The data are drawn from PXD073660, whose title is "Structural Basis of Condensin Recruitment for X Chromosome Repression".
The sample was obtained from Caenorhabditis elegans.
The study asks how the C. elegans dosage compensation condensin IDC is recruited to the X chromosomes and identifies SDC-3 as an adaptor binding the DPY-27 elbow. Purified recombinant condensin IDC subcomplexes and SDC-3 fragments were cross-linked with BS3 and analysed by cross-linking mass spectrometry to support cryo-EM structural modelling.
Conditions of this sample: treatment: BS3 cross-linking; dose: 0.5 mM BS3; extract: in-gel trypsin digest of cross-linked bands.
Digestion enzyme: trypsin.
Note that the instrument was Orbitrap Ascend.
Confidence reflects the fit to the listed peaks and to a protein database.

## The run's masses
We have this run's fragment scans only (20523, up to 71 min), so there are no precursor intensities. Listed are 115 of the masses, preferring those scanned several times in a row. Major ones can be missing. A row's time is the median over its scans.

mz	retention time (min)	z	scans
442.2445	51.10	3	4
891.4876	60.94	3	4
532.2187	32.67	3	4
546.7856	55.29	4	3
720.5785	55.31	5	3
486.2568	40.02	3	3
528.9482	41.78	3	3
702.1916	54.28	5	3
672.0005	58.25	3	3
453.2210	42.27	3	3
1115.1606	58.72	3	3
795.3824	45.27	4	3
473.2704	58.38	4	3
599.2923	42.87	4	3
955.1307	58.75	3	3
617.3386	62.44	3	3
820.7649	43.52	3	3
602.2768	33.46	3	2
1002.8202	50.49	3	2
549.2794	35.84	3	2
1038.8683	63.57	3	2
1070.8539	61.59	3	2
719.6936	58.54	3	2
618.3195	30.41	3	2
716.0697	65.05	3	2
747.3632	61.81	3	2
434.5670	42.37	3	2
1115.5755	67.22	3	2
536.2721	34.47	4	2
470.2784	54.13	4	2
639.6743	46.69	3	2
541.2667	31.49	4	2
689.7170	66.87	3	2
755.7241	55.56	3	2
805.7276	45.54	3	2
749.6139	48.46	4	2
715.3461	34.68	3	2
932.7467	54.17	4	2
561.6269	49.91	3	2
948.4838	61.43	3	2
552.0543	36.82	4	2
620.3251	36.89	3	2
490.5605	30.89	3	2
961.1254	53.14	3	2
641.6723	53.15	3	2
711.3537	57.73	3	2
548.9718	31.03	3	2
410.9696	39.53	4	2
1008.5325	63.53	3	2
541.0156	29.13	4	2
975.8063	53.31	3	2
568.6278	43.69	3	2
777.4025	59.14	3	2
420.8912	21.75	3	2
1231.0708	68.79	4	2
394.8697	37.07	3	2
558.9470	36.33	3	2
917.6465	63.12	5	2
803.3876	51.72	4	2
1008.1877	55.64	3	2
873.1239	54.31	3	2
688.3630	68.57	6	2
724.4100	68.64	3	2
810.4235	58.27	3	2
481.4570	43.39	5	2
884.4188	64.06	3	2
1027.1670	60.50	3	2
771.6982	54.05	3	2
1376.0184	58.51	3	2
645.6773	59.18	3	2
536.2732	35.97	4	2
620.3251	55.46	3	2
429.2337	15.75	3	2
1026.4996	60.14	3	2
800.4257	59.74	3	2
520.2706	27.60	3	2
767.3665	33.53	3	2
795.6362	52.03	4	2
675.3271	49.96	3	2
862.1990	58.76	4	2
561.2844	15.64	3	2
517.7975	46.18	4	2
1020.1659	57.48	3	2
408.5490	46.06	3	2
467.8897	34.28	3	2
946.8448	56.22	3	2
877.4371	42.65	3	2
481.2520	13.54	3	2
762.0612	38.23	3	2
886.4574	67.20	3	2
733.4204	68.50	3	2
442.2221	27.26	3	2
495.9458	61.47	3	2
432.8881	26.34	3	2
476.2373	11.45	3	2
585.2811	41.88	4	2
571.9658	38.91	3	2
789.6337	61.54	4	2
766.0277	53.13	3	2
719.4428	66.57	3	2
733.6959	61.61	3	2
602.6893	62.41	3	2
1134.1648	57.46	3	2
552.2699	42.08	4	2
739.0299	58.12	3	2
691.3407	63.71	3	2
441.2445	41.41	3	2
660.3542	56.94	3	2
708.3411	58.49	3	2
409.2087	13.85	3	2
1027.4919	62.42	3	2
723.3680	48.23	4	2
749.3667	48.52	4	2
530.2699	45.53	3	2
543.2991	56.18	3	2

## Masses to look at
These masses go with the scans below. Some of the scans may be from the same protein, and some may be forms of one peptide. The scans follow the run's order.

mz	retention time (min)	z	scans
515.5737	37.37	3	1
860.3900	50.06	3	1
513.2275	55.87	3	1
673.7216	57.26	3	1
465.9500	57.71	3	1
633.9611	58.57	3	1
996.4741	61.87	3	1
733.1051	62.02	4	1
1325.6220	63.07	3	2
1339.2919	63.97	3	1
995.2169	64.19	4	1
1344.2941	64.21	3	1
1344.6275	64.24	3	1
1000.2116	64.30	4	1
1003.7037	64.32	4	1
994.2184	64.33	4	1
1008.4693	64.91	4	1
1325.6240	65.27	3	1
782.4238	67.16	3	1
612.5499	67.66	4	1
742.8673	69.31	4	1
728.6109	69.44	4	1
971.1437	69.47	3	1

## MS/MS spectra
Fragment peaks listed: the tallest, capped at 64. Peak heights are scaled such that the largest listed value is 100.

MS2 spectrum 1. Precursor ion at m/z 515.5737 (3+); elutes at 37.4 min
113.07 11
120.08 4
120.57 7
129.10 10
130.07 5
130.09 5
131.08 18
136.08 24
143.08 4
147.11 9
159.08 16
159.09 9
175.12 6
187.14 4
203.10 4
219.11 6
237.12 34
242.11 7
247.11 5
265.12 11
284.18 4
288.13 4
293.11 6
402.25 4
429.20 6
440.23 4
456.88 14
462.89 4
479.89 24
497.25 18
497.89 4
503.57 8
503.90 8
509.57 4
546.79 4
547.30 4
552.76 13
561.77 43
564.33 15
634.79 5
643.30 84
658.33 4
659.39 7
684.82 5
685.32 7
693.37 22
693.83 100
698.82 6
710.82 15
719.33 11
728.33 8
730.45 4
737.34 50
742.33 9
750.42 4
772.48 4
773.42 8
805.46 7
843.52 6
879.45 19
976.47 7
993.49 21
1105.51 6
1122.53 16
Peptide call: ASTYENWENRFK 99%
Source protein: Condensin complex subunit 1 (dpy-28, Q9U2M1)
Annotation:
147.11: y1 +K
564.33: y4 +NRF
693.37: y5 +E
879.45: y6 +W
440.23: y6(2+)
993.49: y7 +N
497.25: y7(2+)
1122.53: y8 +E
561.77: y8(2+)
643.30: y9(2+) +Y
429.20: y9(3+)
693.83: y10(2+) +T
462.89: y10(3+)
737.34: y11(2+) +S
159.08: b2 +AS
129.10: y1-H2O
130.09: y1-NH3
547.30: y4-NH3
976.47: y7-NH3
1105.51: y8-NH3
552.76: y8-H2O(2+)
634.79: y9-NH3(2+)
684.82: y10-H2O(2+)
685.32: y10-NH3(2+)
728.33: y11-H2O(2+)
242.11: b3-H2O
131.08: a2
509.57: p-H2O(3+)
237.12: int TY-CO
247.11: int TY-H2O
265.12: int TY
293.11: int YE
120.08: immonium F
136.08: immonium Y
159.09: immonium W

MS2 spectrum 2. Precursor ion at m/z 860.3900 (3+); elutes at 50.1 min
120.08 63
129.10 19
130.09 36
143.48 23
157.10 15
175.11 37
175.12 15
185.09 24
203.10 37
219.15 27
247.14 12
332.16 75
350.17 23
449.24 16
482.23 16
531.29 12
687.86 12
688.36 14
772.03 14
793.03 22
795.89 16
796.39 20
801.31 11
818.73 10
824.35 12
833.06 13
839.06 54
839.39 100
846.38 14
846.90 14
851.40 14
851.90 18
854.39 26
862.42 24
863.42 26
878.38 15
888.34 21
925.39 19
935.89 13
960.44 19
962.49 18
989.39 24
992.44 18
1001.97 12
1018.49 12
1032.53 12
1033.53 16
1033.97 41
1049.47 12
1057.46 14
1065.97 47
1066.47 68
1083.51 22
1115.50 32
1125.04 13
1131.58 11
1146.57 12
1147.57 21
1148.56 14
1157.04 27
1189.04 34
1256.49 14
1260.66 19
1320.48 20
Peptide call: TTFVFLDHWKDTDTSGMDSTM[+15.9949]K 40%
Annotation:
482.23: y4
878.38: y15(2+)
935.89: y16(2+) +D
992.44: y17(2+) +L
1065.97: y18(2+) +F
1115.50: y19(2+) +V
1189.04: y20(2+) +F
793.03: y20(3+)
203.10: b2 +TT
350.17: b3 +F
449.24: b4 +V
1147.57: b9
1049.47: b18(2+)
129.10: y1-H2O
130.09: y1-NH3
846.38: y15-CH4SO(2+)
960.44: y17-CH4SO(2+)
1033.97: y18-CH4SO(2+)
1057.46: y18-NH3(2+)
1083.51: y19-CH4SO(2+)
1157.04: y20-CH4SO(2+)
185.09: b2-H2O
332.16: b3-H2O
175.11: a2
839.06: p-CH4SO(3+)
854.39: p-H2O(3+)
120.08: immonium F
839.39: p-CH4SO(3+) isotope
1066.47: y18(2+) isotope

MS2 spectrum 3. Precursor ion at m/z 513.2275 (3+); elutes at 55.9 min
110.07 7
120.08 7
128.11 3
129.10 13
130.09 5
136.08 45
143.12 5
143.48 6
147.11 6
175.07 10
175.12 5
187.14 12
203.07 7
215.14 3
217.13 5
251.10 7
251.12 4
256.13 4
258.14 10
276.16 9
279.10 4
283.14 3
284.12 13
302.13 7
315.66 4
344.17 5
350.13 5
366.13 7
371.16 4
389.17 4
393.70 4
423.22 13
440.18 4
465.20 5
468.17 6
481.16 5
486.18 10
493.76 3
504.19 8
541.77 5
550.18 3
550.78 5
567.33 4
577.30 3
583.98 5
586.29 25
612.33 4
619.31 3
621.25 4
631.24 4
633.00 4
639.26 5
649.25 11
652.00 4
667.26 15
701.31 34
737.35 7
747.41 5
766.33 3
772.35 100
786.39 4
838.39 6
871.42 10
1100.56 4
Peptide call: DSVSDYVADYFEK 99%
Source protein: Condensin complex subunit 1 (dpy-28, Q9U2M1)
Annotation:
147.11: y1 +K
276.16: y2 +E
423.22: y3 +F
586.29: y4 +Y
701.31: y5 +D
772.35: y6 +A
871.42: y7 +V
203.07: b2 +DS
302.13: b3 +V
389.17: b4 +S
504.19: b5 +D
667.26: b6 +Y
766.33: b7 +V
129.10: y1-H2O
130.09: y1-NH3
258.14: y2-H2O
284.12: b3-H2O
371.16: b4-H2O
486.18: b5-H2O
649.25: b6-H2O
175.07: a2
639.26: a6
251.10: int DY-CO
279.10: int DY
350.13: int ADY
366.13: int SDY
440.18: int YFE
465.20: int VSDY
120.08: immonium F
136.08: immonium Y

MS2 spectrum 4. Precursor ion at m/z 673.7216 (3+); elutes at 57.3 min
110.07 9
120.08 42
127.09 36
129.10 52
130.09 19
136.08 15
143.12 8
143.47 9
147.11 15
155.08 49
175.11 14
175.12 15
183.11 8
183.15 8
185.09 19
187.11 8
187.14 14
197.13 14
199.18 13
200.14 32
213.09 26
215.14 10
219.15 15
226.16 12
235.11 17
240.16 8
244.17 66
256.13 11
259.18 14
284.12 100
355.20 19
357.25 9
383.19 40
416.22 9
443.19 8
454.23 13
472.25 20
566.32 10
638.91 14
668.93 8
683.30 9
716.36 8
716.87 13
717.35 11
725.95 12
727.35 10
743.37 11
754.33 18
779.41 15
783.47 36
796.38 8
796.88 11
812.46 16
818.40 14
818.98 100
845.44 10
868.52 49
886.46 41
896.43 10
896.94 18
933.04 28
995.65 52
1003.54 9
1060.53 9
Peptide call: unknown

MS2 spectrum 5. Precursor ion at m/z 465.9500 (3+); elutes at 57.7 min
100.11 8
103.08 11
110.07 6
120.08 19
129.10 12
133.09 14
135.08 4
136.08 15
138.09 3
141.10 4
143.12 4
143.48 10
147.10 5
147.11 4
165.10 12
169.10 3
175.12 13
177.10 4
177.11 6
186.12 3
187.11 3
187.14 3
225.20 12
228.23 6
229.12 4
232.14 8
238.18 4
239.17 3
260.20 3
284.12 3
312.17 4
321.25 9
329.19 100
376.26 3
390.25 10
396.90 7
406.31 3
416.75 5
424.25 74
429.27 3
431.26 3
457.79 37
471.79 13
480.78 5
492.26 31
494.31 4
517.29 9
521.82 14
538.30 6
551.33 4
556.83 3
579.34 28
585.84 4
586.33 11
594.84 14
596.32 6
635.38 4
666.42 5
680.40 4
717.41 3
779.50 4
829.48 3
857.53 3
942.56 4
Peptide call: no confident match

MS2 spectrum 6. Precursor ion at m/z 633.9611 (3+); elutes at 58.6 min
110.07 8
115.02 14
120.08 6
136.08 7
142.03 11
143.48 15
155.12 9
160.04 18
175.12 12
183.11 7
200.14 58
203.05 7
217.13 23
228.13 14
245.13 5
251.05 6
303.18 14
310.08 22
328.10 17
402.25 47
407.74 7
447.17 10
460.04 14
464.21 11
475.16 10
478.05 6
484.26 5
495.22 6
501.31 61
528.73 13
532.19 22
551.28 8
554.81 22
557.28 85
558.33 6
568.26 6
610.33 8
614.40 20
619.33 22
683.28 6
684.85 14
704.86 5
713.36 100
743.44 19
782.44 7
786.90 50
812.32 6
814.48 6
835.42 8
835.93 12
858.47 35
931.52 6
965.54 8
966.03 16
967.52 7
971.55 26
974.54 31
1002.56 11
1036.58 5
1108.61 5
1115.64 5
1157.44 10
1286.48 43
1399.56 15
Peptide call: unknown

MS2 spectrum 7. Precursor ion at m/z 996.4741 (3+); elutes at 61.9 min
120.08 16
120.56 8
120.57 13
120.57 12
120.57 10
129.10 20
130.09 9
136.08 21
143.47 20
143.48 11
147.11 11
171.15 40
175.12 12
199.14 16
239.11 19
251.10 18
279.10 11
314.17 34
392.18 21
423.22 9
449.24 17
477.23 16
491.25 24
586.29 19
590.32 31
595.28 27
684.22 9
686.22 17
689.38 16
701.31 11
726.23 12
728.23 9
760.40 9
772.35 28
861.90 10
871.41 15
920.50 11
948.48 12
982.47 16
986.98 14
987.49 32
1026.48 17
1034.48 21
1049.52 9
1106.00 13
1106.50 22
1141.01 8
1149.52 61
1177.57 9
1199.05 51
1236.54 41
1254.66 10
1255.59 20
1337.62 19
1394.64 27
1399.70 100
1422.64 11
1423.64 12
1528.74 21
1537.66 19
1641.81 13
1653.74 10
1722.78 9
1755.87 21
Peptide call: VVDYLVSC[+57.0215]SGALK[+58.0055]DSVSDYVADYFEK 35%
Source protein: Condensin complex subunit 1 (dpy-28, Q9U2M1), if the peptide is right
Annotation:
147.11: y1 +K
423.22: y3 +FE
586.29: y4 +Y
701.31: y5 +D
772.35: y6 +A
871.41: y7 +V
1034.48: y8 +Y
1149.52: y9 +D
1236.54: y10 +S
1422.64: y12 +SV
1537.66: y13 +D
1337.62: y23(2+)
199.14: b2 +VV
314.17: b3 +D
477.23: b4 +Y
590.32: b5 +L
689.38: b6 +V
129.10: y1-H2O
130.09: y1-NH3
171.15: a2
449.24: a4
251.10: int DY-CO
279.10: int DY
392.18: int DYL
491.25: int VDYL
120.08: immonium F
136.08: immonium Y
1423.64: y12 isotope

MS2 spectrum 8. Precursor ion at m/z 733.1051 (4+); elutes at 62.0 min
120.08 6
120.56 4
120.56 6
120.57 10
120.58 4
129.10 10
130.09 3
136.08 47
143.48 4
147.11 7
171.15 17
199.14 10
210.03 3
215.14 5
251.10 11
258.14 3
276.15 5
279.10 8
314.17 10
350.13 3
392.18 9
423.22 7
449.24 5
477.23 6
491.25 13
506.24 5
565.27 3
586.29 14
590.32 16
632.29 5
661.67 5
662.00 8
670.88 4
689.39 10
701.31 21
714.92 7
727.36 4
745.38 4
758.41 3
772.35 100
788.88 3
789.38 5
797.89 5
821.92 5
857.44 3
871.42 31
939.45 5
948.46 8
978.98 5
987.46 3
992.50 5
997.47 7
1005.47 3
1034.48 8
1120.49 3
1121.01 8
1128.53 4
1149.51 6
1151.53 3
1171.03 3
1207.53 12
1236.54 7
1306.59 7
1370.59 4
Compared with scan 3, this peptide measures about 1391.73 Da heavier. Recurring here: that scan's y1, y2, y3, y4, y5, y6 and y7.
Peptide call: VVDYLVSC[+57.0215]SGALKDSVSDYVADYFEK 90%
Source protein: Condensin complex subunit 1 (dpy-28, Q9U2M1)
Annotation:
147.11: y1 +K
276.15: y2 +E
423.22: y3 +F
586.29: y4 +Y
701.31: y5 +D
772.35: y6 +A
871.42: y7 +V
1034.48: y8 +Y
1149.51: y9 +D
1236.54: y10 +S
997.47: y18(2+)
1121.01: y20(2+) +SC[+57.0215]
199.14: b2 +VV
314.17: b3 +D
477.23: b4 +Y
590.32: b5 +L
689.39: b6 +V
1151.53: b11
797.89: b15(2+)
948.46: b18(2+) +VSD
129.10: y1-H2O
130.09: y1-NH3
258.14: y2-H2O
758.41: b7-H2O
1005.47: b9-H2O
745.38: b14-H2O(2+)
788.88: b15-H2O(2+)
789.38: b15-NH3(2+)
939.45: b18-H2O(2+)
171.15: a2
449.24: a4
251.10: int DY-CO
279.10: int DY
350.13: int ADY
392.18: int DYL
491.25: int VDYL
120.08: immonium F
136.08: immonium Y

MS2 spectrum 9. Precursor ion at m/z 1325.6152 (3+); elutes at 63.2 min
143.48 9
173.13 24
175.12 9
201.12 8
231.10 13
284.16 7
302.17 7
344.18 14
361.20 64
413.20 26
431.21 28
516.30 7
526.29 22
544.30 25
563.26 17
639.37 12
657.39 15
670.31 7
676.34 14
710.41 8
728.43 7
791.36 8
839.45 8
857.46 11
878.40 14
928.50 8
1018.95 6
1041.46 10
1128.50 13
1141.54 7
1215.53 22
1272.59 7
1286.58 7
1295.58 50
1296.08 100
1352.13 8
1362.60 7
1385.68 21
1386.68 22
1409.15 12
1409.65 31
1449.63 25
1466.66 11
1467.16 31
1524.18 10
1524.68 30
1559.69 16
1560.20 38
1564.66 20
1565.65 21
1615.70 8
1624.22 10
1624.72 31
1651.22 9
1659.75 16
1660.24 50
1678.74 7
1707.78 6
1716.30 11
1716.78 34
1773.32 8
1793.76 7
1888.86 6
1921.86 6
Peptide call: SITEIIAEADN[+0.9840]NIPSEQIDKDIDSFSSYSDISDWR 60%; or SITEIIAEADNN[+0.9840]IPSEQIDKDIDSFSSYSDISDWR 35%
Source protein: Condensin complex subunit 1 (dpy-28, Q9U2M1)
Annotation for the leading candidate:
175.12: y1 +R
361.20: y2 +W
563.26: y4 +SD
676.34: y5 +I
791.36: y6 +D
878.40: y7 +S
1041.46: y8 +Y
1128.50: y9 +S
1215.53: y10 +S
1362.60: y11 +F
1449.63: y12 +S
1564.66: y13 +D
1295.58: y22(2+)
1352.13: y23(2+) +I
1409.15: y24(2+) +N
1466.66: y25(2+) +N[+0.9840]
1524.18: y26(2+) +D
1559.69: y27(2+) +A
1624.22: y28(2+) +E
201.12: b2 +SI
302.17: b3 +T
431.21: b4 +E
544.30: b5 +I
657.39: b6 +I
728.43: b7 +A
857.46: b8 +E
928.50: b9 +A
1272.59: b12 +DN[+0.9840]N
1385.68: b13 +I
1286.58: y22-H2O(2+)
1615.70: y28-NH3(2+)
1651.22: y29-NH3(2+)
284.16: b3-H2O
413.20: b4-H2O
526.29: b5-H2O
639.37: b6-H2O
710.41: b7-H2O
839.45: b8-H2O
173.13: a2
516.30: a5
231.10: int TE
344.18: int ITE
670.31: int PSEQID
1296.08: y22(2+) isotope
1386.68: b13 isotope
1409.65: y24(2+) isotope
1467.16: y25(2+) isotope
1524.68: y26(2+) isotope
1560.20: y27(2+) isotope
1565.65: y13 isotope
1624.72: y28(2+) isotope

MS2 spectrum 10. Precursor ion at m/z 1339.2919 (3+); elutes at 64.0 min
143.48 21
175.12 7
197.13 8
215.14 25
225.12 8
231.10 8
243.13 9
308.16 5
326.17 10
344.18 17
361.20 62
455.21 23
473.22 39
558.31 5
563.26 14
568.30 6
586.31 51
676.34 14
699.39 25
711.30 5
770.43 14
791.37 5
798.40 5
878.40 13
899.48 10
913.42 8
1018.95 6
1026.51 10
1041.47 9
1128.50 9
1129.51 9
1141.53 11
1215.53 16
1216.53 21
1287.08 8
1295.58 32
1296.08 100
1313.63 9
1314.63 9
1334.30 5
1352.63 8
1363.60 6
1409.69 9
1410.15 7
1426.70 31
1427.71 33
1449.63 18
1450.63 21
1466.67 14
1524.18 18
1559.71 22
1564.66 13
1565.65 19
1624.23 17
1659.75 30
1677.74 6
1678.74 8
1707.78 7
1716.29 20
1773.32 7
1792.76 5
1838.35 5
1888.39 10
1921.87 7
Peptide call: [+42.0106]-SITEIIAEADNNIPSEQIDKDIDSFSSYSDISDWR 90%
Source protein: Condensin complex subunit 1 (dpy-28, Q9U2M1)
Annotation:
175.12: y1 +R
361.20: y2 +W
563.26: y4 +SD
676.34: y5 +I
791.37: y6 +D
878.40: y7 +S
1041.47: y8 +Y
1128.50: y9 +S
1215.53: y10 +S
1449.63: y12 +SF
1564.66: y13 +D
1677.74: y14 +I
1792.76: y15 +D
1295.58: y22(2+)
243.13: b2 +[+42.0106]-SI
344.18: b3 +T
473.22: b4 +E
586.31: b5 +I
699.39: b6 +I
770.43: b7 +A
899.48: b8 +E
1313.63: b12
1426.70: b13 +I
225.12: b2-H2O
326.17: b3-H2O
455.21: b4-H2O
568.30: b5-H2O
1409.69: b13-NH3
215.14: a2
558.31: a5
231.10: int TE
1129.51: y9 isotope
1216.53: y10 isotope
1314.63: b12 isotope
1427.71: b13 isotope
1450.63: y12 isotope
1565.65: y13 isotope
1678.74: y14 isotope

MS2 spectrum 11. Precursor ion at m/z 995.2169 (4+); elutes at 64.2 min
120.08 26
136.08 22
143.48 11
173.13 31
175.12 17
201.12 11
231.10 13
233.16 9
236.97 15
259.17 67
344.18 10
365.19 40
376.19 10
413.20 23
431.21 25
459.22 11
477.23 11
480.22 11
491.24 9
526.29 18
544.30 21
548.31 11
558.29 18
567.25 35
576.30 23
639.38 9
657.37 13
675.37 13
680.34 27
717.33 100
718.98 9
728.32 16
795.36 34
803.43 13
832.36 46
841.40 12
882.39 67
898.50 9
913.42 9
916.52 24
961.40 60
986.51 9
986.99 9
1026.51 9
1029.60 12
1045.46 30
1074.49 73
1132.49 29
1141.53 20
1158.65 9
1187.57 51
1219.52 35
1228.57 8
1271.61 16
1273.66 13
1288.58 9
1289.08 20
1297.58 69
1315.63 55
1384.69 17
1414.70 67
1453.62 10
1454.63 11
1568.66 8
Peptide call: SITEIIAEADNNIPSEQIDKDIDSFSSYSDISDW[+3.9949]R 90%
Source protein: Condensin complex subunit 1 (dpy-28, Q9U2M1)
Annotation:
175.12: y1 +R
365.19: y2 +W[+3.9949]
480.22: y3 +D
567.25: y4 +S
680.34: y5 +I
795.36: y6 +D
882.39: y7 +S
1045.46: y8 +Y
1132.49: y9 +S
1219.52: y10 +S
1453.62: y12 +SF
1568.66: y13 +D
1297.58: y22(2+)
201.12: b2 +SI
431.21: b4 +TE
544.30: b5 +I
1271.61: b12
1384.69: b13 +I
832.36: y14-H2O(2+)
1288.58: y22-H2O(2+)
413.20: b4-H2O
526.29: b5-H2O
639.38: b6-H2O
173.13: a2
231.10: int TE
344.18: int ITE
120.08: immonium F
136.08: immonium Y
1289.08: y22-H2O(2+) isotope
1454.63: y12 isotope

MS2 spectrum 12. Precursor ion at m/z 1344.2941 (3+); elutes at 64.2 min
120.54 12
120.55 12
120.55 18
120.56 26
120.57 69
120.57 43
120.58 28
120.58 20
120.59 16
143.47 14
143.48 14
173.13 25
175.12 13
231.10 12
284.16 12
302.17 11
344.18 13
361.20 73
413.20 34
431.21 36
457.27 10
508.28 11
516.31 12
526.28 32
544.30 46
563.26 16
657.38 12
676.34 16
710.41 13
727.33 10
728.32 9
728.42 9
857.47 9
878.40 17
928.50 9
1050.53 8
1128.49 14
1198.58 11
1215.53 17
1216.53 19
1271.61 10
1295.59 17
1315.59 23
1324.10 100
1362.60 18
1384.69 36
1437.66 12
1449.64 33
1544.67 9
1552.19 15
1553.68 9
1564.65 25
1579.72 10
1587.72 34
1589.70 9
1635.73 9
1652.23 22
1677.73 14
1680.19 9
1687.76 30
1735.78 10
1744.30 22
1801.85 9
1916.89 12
Peptide call: SITEIIAEADNNIPSEQIDK[+57.0215]DIDSFSSYSDISDWR 30%; or SITEIIAEADNNIPSEQIDKD[+57.0215]IDSFSSYSDISDWR 15%; or SITEIIAEADNNIPSEQID[+57.0215]KDIDSFSSYSDISDWR 15%; or SITEIIAEADNNIPSE[+57.0215]QIDKDIDSFSSYSDISDWR 10%
Source protein: Condensin complex subunit 1 (dpy-28, Q9U2M1), if the peptide is right
Annotation for the leading candidate:
175.12: y1 +R
361.20: y2 +W
563.26: y4 +SD
676.34: y5 +I
878.40: y7 +SD
1128.49: y9 +SY
1215.53: y10 +S
1362.60: y11 +F
1564.65: y13 +DS
1677.73: y14 +I
1324.10: y22(2+)
1437.66: y24(2+) +NI
1552.19: y26(2+) +DN
1587.72: y27(2+) +A
1652.23: y28(2+) +E
1687.76: y29(2+) +A
1744.30: y30(2+) +I
302.17: b3 +SIT
431.21: b4 +E
544.30: b5 +I
657.38: b6 +I
728.42: b7 +A
857.47: b8 +E
928.50: b9 +A
1271.61: b12 +DNN
1384.69: b13 +I
1315.59: y22-NH3(2+)
1735.78: y30-NH3(2+)
284.16: b3-H2O
413.20: b4-H2O
526.28: b5-H2O
710.41: b7-H2O
173.13: a2
516.31: a5
231.10: int TE
344.18: int ITE
457.27: int ITEI
1216.53: y10 isotope

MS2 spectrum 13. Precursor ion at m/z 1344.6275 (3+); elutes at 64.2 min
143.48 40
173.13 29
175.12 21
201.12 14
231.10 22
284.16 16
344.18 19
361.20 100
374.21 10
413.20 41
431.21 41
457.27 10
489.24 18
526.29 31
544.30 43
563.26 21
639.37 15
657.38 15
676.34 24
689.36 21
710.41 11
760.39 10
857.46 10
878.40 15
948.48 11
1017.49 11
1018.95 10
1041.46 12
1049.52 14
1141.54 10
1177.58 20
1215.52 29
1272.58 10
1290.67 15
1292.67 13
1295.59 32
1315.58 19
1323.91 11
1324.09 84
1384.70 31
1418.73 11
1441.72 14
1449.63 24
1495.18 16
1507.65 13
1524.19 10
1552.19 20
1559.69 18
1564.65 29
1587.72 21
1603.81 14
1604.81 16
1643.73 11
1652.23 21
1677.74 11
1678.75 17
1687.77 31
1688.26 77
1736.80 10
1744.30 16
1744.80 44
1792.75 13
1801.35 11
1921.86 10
Relative to scan 10, the neutral mass is about 16.01 Da heavier. The peaks in common include that scan's y5, y7, y8, y10, y12, y13, y14 and y15.
Peptide call: SITEIIAEADNNIPSEQIDK[+58.0055]DIDSFSSYSDISDWR 55%
Source protein: Condensin complex subunit 1 (dpy-28, Q9U2M1), if the peptide is right
Annotation:
175.12: y1 +R
361.20: y2 +W
563.26: y4 +SD
676.34: y5 +I
878.40: y7 +SD
1041.46: y8 +Y
1215.52: y10 +SS
1449.63: y12 +SF
1564.65: y13 +D
1677.74: y14 +I
1792.75: y15 +D
1495.18: y25(2+)
1688.26: y29(2+)
1744.80: y30(2+) +I
1801.35: y31(2+) +I
201.12: b2 +SI
431.21: b4 +TE
544.30: b5 +I
657.38: b6 +I
857.46: b8 +AE
1384.70: b13
1678.75: b30(2+)
1315.58: y22-H2O(2+)
1643.73: y28-H2O(2+)
284.16: b3-H2O
413.20: b4-H2O
526.29: b5-H2O
639.37: b6-H2O
710.41: b7-H2O
173.13: a2
231.10: int TE
344.18: int ITE
457.27: int ITEI

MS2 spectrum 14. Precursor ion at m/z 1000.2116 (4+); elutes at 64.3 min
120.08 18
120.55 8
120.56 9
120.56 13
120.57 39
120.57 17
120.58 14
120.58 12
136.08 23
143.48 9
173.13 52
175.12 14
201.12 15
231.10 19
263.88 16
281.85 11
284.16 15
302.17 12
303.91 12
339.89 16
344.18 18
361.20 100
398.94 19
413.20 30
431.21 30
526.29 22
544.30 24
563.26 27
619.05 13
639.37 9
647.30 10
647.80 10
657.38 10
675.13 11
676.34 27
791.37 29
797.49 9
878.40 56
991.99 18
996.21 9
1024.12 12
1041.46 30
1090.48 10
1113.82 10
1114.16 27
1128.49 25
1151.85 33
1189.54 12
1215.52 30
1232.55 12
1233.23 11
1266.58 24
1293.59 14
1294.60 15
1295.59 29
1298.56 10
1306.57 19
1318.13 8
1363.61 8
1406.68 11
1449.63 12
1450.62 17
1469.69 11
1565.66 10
Peptide call: SITEIIAEADNNIPSEQIDKDIDSFSSYSDISDWR and an aluminium ion in place of three protons (+23.958 Da), position not fixed by the fragments 40%
Source protein: Condensin complex subunit 1 (dpy-28, Q9U2M1), if the peptide is right
Annotation:
175.12: y1 +R
361.20: y2 +W
563.26: y4 +SD
676.34: y5 +I
791.37: y6 +D
878.40: y7 +S
1041.46: y8 +Y
1128.49: y9 +S
1215.52: y10 +S
1449.63: y12 +SF
1024.12: y26(3+)
1266.58: y33(3+)
201.12: b2 +SI
302.17: b3 +T
431.21: b4 +E
544.30: b5 +I
657.38: b6 +I
1298.56: y22-H2O(2+)
284.16: b3-H2O
413.20: b4-H2O
526.29: b5-H2O
639.37: b6-H2O
173.13: a2
231.10: int TE
344.18: int ITE
120.08: immonium F
136.08: immonium Y

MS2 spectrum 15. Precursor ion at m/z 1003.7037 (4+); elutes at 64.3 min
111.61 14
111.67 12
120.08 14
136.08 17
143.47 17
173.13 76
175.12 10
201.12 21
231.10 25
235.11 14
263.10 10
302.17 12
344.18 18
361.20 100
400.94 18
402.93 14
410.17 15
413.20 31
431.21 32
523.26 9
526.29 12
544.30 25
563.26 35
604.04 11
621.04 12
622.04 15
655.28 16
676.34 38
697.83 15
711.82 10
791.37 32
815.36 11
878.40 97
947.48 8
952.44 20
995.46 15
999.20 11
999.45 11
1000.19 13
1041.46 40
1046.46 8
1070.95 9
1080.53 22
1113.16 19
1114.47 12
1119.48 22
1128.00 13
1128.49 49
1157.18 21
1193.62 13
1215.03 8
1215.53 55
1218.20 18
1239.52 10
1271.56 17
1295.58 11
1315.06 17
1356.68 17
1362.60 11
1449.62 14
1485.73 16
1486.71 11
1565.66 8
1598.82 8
Peptide call: SITEIIAEADNNIPSEQIDKDIDSFSSYSDISDWR with a calcium ion in place of two protons (+37.947 Da) (unlocalised) 40%
Source protein: Condensin complex subunit 1 (dpy-28, Q9U2M1), if the peptide is right
Annotation:
175.12: y1 +R
361.20: y2 +W
563.26: y4 +SD
676.34: y5 +I
791.37: y6 +D
878.40: y7 +S
1041.46: y8 +Y
1128.49: y9 +S
1215.53: y10 +S
1362.60: y11 +F
1449.62: y12 +S
1295.58: y22(2+)
201.12: b2 +SI
302.17: b3 +T
431.21: b4 +E
544.30: b5 +I
413.20: b4-H2O
526.29: b5-H2O
173.13: a2
999.20: p-H2O(4+)
999.45: p-NH3(4+)
231.10: int TE
235.11: int SF
344.18: int ITE
120.08: immonium F
136.08: immonium Y

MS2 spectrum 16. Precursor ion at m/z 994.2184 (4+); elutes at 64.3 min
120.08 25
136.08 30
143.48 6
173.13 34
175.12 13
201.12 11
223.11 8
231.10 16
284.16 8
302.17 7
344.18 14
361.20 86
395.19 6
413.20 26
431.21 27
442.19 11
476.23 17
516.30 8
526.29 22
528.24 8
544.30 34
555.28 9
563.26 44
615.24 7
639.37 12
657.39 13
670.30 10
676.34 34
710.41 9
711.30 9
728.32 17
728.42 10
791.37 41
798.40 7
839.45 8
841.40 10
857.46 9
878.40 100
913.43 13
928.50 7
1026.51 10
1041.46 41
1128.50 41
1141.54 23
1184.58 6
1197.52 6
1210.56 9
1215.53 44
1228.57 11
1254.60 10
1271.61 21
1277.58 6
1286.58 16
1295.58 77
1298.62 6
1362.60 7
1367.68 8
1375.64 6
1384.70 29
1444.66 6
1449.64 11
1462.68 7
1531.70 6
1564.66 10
Compared with scan 11, this peptide measures about 3.99 Da lighter. The peaks in common include that scan's b2, b4, b5, b12, b13 and y1. Moved by the same mass: scan 11's y2 to 361.20, y3 to 476.23, y4 to 563.26, y5 to 676.34, y6 to 791.37.
Peptide call: SITEIIAEADNNIPSEQIDKDIDSFSSYSDISDWR 99%
Source protein: Condensin complex subunit 1 (dpy-28, Q9U2M1)
Annotation:
175.12: y1 +R
361.20: y2 +W
476.23: y3 +D
563.26: y4 +S
676.34: y5 +I
791.37: y6 +D
878.40: y7 +S
1041.46: y8 +Y
1128.50: y9 +S
1215.53: y10 +S
1362.60: y11 +F
1449.64: y12 +S
1564.66: y13 +D
1295.58: y22(2+)
201.12: b2 +SI
302.17: b3 +T
431.21: b4 +E
544.30: b5 +I
657.39: b6 +I
728.42: b7 +A
857.46: b8 +E
928.50: b9 +A
1271.61: b12 +DNN
1384.70: b13 +I
1197.52: y10-H2O
1286.58: y22-H2O(2+)
284.16: b3-H2O
413.20: b4-H2O
526.29: b5-H2O
639.37: b6-H2O
710.41: b7-H2O
839.45: b8-H2O
1254.60: b12-NH3
1367.68: b13-NH3
173.13: a2
516.30: a5
231.10: int TE
344.18: int ITE
442.19: int PSEQ
555.28: int PSEQI
670.30: int PSEQID
120.08: immonium F
136.08: immonium Y

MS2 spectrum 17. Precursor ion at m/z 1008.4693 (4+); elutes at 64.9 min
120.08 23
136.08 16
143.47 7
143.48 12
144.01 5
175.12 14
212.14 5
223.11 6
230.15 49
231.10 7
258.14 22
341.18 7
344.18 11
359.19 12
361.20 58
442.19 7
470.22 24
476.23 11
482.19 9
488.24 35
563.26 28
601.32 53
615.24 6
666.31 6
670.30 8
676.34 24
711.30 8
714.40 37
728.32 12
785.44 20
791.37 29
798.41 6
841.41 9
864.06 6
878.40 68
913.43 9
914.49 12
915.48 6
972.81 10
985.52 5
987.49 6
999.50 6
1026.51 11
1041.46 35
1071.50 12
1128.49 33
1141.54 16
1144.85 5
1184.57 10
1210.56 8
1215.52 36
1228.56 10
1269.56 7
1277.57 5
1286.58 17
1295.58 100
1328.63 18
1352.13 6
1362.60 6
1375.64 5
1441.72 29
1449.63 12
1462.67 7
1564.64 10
Compared with scan 16, the neutral mass is about 57.00 Da heavier. The peaks in common include that scan's y7, y8, y9, y10, y11, y12, y13 and y22(2+). Moved by the same mass: scan 16's b6 to 714.40, b9 to 985.52, b12 to 1328.63, b13 to 1441.72.
Peptide call: [+57.0215]-SITEIIAEADNNIPSEQIDKDIDSFSSYSDISDWR 75%
Source protein: Condensin complex subunit 1 (dpy-28, Q9U2M1), if the peptide is right
Annotation:
175.12: y1 +R
361.20: y2 +W
476.23: y3 +D
563.26: y4 +S
676.34: y5 +I
791.37: y6 +D
878.40: y7 +S
1041.46: y8 +Y
1128.49: y9 +S
1215.52: y10 +S
1362.60: y11 +F
1449.63: y12 +S
1564.64: y13 +D
1295.58: y22(2+)
864.06: y22(3+)
1352.13: y23(2+) +I
258.14: b2 +[+57.0215]-SI
359.19: b3 +T
488.24: b4 +E
601.32: b5 +I
714.40: b6 +I
785.44: b7 +A
985.52: b9 +EA
1328.63: b12 +DNN
1441.72: b13 +I
1286.58: y22-H2O(2+)
341.18: b3-H2O
470.22: b4-H2O
230.15: a2
231.10: int TE
344.18: int ITE
442.19: int PSEQ
670.30: int PSEQID
120.08: immonium F
136.08: immonium Y

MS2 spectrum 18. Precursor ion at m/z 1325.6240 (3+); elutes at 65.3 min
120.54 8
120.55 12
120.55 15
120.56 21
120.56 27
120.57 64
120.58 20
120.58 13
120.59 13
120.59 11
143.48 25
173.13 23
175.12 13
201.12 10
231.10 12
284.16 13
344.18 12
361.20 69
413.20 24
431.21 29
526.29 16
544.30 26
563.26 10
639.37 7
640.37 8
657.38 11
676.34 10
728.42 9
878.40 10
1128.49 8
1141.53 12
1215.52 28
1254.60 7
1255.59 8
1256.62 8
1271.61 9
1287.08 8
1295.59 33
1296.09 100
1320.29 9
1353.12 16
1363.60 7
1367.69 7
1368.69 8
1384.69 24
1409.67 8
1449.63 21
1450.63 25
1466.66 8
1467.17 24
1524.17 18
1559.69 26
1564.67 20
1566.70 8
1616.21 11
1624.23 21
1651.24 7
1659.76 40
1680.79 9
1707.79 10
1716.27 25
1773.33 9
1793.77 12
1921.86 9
Peptide call: SITEIIAEADNNIPSEQ[+0.9840]IDKDIDSFSSYSDISDWR 40%
Source protein: Condensin complex subunit 1 (dpy-28, Q9U2M1), if the peptide is right
Annotation:
175.12: y1 +R
361.20: y2 +W
563.26: y4 +SD
676.34: y5 +I
878.40: y7 +SD
1128.49: y9 +SY
1215.52: y10 +S
1449.63: y12 +SF
1564.67: y13 +D
1296.09: y22(2+)
1466.66: y25(2+) +NNI
1524.17: y26(2+) +D
1559.69: y27(2+) +A
1624.23: y28(2+) +E
1716.27: y30(2+) +IA
201.12: b2 +SI
431.21: b4 +TE
544.30: b5 +I
657.38: b6 +I
728.42: b7 +A
1271.61: b12
1384.69: b13 +I
1287.08: y22-H2O(2+)
284.16: b3-H2O
413.20: b4-H2O
526.29: b5-H2O
639.37: b6-H2O
1680.79: b16-NH3
173.13: a2
231.10: int TE
344.18: int ITE
1450.63: y12 isotope
1467.17: y25(2+) isotope

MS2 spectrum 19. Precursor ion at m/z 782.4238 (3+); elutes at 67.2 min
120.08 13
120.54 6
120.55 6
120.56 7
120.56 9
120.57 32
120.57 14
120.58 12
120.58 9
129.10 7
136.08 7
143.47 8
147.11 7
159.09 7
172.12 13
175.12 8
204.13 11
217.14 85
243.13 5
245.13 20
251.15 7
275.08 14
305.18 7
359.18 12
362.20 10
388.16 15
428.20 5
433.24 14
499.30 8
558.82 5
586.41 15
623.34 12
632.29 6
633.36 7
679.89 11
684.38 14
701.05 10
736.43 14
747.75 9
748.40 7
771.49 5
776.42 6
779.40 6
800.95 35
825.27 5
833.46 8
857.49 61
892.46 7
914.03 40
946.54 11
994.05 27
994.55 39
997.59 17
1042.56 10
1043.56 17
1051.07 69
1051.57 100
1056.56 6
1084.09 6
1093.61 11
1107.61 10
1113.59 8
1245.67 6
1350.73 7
Peptide call: no confident match

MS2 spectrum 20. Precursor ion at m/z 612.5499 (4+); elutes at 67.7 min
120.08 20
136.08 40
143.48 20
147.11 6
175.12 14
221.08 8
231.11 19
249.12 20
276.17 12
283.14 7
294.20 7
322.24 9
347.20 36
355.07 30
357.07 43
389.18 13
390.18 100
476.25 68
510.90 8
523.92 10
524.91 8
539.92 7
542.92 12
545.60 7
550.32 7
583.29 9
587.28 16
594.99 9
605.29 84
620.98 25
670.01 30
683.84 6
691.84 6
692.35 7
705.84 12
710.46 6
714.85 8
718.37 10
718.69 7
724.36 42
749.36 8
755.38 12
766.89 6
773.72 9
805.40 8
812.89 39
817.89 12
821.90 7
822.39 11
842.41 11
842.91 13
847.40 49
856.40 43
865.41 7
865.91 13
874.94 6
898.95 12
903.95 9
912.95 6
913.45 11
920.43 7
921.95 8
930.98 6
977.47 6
Peptide call: no confident match

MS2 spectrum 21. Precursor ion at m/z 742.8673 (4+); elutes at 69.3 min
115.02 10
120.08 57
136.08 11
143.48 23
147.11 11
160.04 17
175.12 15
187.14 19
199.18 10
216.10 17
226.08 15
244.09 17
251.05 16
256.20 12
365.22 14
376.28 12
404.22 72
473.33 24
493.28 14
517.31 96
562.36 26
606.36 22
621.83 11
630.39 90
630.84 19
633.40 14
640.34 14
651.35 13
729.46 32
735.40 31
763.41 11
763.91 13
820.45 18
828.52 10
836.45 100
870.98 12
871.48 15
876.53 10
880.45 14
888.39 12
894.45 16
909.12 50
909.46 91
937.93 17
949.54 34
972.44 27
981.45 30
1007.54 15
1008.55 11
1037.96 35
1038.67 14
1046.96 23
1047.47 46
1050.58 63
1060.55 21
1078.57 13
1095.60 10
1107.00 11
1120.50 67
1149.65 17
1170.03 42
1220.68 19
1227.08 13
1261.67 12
Peptide call: NESGEDHSVDVELVH[+57.0215]AVSMFVILTQR 15%; or NESGEDHSVD[+57.0215]VELVHAVSMFVILTQR 10%; or NESGEDHSVDVE[+57.0215]LVHAVSMFVILTQR 5%
Source protein: Condensin complex subunit 1 (dpy-28, Q9U2M1), if the peptide is right
Annotation for the leading candidate:
175.12: y1 +R
404.22: y3 +TQ
517.31: y4 +L
630.39: y5 +I
729.46: y6 +V
876.53: y7 +F
1007.54: y17(2+)
909.12: y24(3+)
244.09: b2 +NE
888.39: b16(2+)
937.93: b17(2+) +V
981.45: b18(2+) +S
1046.96: b19(2+) +M
1120.50: b20(2+) +F
1170.03: b21(2+) +V
226.08: b2-H2O
972.44: b18-H2O(2+)
1037.96: b19-H2O(2+)
216.10: a2
120.08: immonium F
909.46: y24(3+) isotope
1047.47: b19(2+) isotope

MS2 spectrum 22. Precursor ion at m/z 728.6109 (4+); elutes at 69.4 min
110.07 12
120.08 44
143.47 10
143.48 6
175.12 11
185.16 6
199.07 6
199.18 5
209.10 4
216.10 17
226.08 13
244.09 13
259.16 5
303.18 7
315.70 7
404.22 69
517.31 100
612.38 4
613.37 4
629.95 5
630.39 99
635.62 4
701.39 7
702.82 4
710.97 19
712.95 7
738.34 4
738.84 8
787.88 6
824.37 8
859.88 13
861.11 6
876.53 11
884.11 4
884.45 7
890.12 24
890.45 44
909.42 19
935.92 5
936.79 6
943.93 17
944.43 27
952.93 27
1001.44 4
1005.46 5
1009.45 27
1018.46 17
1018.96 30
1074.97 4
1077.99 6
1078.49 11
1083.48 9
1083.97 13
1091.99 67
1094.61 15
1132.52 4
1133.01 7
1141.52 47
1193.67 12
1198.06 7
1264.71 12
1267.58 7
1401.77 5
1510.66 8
Peptide call: NESGEDHSVDVELVHAVSMFVILTQR 99%
Source protein: Condensin complex subunit 1 (dpy-28, Q9U2M1)
Annotation:
175.12: y1 +R
303.18: y2 +Q
404.22: y3 +T
517.31: y4 +L
259.16: y4(2+)
630.39: y5 +I
315.70: y5(2+)
876.53: y7 +FV
1094.61: y9 +SM
1193.67: y10 +V
1264.71: y11 +A
1401.77: y12 +H
701.39: y12(2+)
861.11: y23(3+)
890.12: y24(3+) +S
244.09: b2 +NE
1510.66: b14
824.37: b15(2+) +H
859.88: b16(2+) +A
909.42: b17(2+) +V
952.93: b18(2+) +S
635.62: b18(3+)
1018.46: b19(2+) +M
1091.99: b20(2+) +F
1141.52: b21(2+) +V
1198.06: b22(2+) +I
612.38: y5-H2O
613.37: y5-NH3
226.08: b2-H2O
943.93: b18-H2O(2+)
944.43: b18-NH3(2+)
1009.45: b19-H2O(2+)
1083.48: b20-NH3(2+)
1132.52: b21-H2O(2+)
1133.01: b21-NH3(2+)
216.10: a2
209.10: int HA
110.07: immonium H
120.08: immonium F
890.45: y24(3+) isotope
1018.96: b19(2+) isotope
1083.97: b20-NH3(2+) isotope

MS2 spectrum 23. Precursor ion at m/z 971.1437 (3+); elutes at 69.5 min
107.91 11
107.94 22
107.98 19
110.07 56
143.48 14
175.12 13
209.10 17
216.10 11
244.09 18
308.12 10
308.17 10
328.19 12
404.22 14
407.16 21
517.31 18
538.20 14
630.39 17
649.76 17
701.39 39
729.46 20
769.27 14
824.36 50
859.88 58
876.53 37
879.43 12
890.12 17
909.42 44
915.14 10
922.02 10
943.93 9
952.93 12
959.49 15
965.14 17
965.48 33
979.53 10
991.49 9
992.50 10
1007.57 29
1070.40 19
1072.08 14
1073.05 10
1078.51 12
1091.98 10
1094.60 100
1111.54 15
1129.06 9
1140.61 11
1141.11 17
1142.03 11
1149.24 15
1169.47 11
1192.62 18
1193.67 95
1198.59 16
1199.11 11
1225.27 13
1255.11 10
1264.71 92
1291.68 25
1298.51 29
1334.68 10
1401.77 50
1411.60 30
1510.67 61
Same neutral mass as scan 22, at another charge and at about the same time. Recurring here: that scan's y5, y7, y9, y10, y11, y12, y12(2+) and y24(3+).
Peptide call: NESGEDHSVDVELVHAVSMFVILTQR 99%
Source protein: Condensin complex subunit 1 (dpy-28, Q9U2M1)
Annotation:
175.12: y1 +R
404.22: y3 +TQ
517.31: y4 +L
630.39: y5 +I
729.46: y6 +V
876.53: y7 +F
1007.57: y8 +M
1094.60: y9 +S
1193.67: y10 +V
1264.71: y11 +A
1401.77: y12 +H
701.39: y12(2+)
1072.08: y19(2+)
1140.61: y20(2+) +H
1334.68: y24(2+)
890.12: y24(3+)
244.09: b2 +NE
769.27: b7
1070.40: b10 +SVD
1169.47: b11 +V
1298.51: b12 +E
649.76: b12(2+)
1411.60: b13 +L
1510.67: b14 +V
824.36: b15(2+) +H
859.88: b16(2+) +A
909.42: b17(2+) +V
952.93: b18(2+) +S
1091.98: b20(2+) +MF
943.93: b18-H2O(2+)
216.10: a2
965.14: p-H2O(3+)
965.48: p-NH3(3+)
209.10: int HA
308.17: int VHA
110.07: immonium H
1141.11: y20(2+) isotope

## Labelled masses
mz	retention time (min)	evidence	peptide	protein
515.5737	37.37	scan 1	ASTYENWENRFK	dpy-28
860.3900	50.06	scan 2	TTFVFLDHWKDTDTSGMDSTM[+15.9949]K (only a guess)	-
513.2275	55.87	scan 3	DSVSDYVADYFEK	dpy-28
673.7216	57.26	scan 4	not assigned	-
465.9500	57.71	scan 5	not assigned	-
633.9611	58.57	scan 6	not assigned	-
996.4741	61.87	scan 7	VVDYLVSC[+57.0215]SGALK[+58.0055]DSVSDYVADYFEK (only a guess)	dpy-28, if the peptide is right
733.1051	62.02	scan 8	VVDYLVSC[+57.0215]SGALKDSVSDYVADYFEK	dpy-28
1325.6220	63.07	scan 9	SITEIIAEADN[+0.9840]NIPSEQIDKDIDSFSSYSDISDWR (site uncertain)	dpy-28
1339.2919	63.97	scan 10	[+42.0106]-SITEIIAEADNNIPSEQIDKDIDSFSSYSDISDWR	dpy-28
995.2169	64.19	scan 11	SITEIIAEADNNIPSEQIDKDIDSFSSYSDISDW[+3.9949]R	dpy-28
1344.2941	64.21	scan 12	SITEIIAEADNNIPSEQIDK[+57.0215]DIDSFSSYSDISDWR (only a guess)	dpy-28, if the peptide is right
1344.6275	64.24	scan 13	SITEIIAEADNNIPSEQIDK[+58.0055]DIDSFSSYSDISDWR (uncertain)	dpy-28, if the peptide is right
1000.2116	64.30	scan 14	SITEIIAEADNNIPSEQIDKDIDSFSSYSDISDWR with an aluminium ion in place of three protons (+23.958 Da); the site is not settled (only a guess)	dpy-28, if the peptide is right
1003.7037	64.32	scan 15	SITEIIAEADNNIPSEQIDKDIDSFSSYSDISDWR and a calcium ion in place of two protons (+37.947 Da), position not fixed by the fragments (only a guess)	dpy-28, if the peptide is right
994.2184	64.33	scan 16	SITEIIAEADNNIPSEQIDKDIDSFSSYSDISDWR	dpy-28
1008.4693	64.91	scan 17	[+57.0215]-SITEIIAEADNNIPSEQIDKDIDSFSSYSDISDWR (uncertain)	dpy-28, if the peptide is right
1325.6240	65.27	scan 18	SITEIIAEADNNIPSEQ[+0.9840]IDKDIDSFSSYSDISDWR (only a guess)	dpy-28, if the peptide is right
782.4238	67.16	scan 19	not assigned	-
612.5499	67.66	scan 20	not assigned	-
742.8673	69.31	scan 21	NESGEDHSVDVELVH[+57.0215]AVSMFVILTQR (only a guess)	dpy-28, if the peptide is right
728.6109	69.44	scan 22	NESGEDHSVDVELVHAVSMFVILTQR	dpy-28
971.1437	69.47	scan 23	NESGEDHSVDVELVHAVSMFVILTQR	dpy-28

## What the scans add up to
- Scans 1, 3, 8, 9, 10, 11, 16, 22 and 23: 5 peptides of Condensin complex subunit 1 (dpy-28, Q9U2M1). These scans cover residues 47-81 and 97-160 of its 1499 residues. Scans 7, 12, 13, 14, 15, 17, 18 and 21 may belong here too.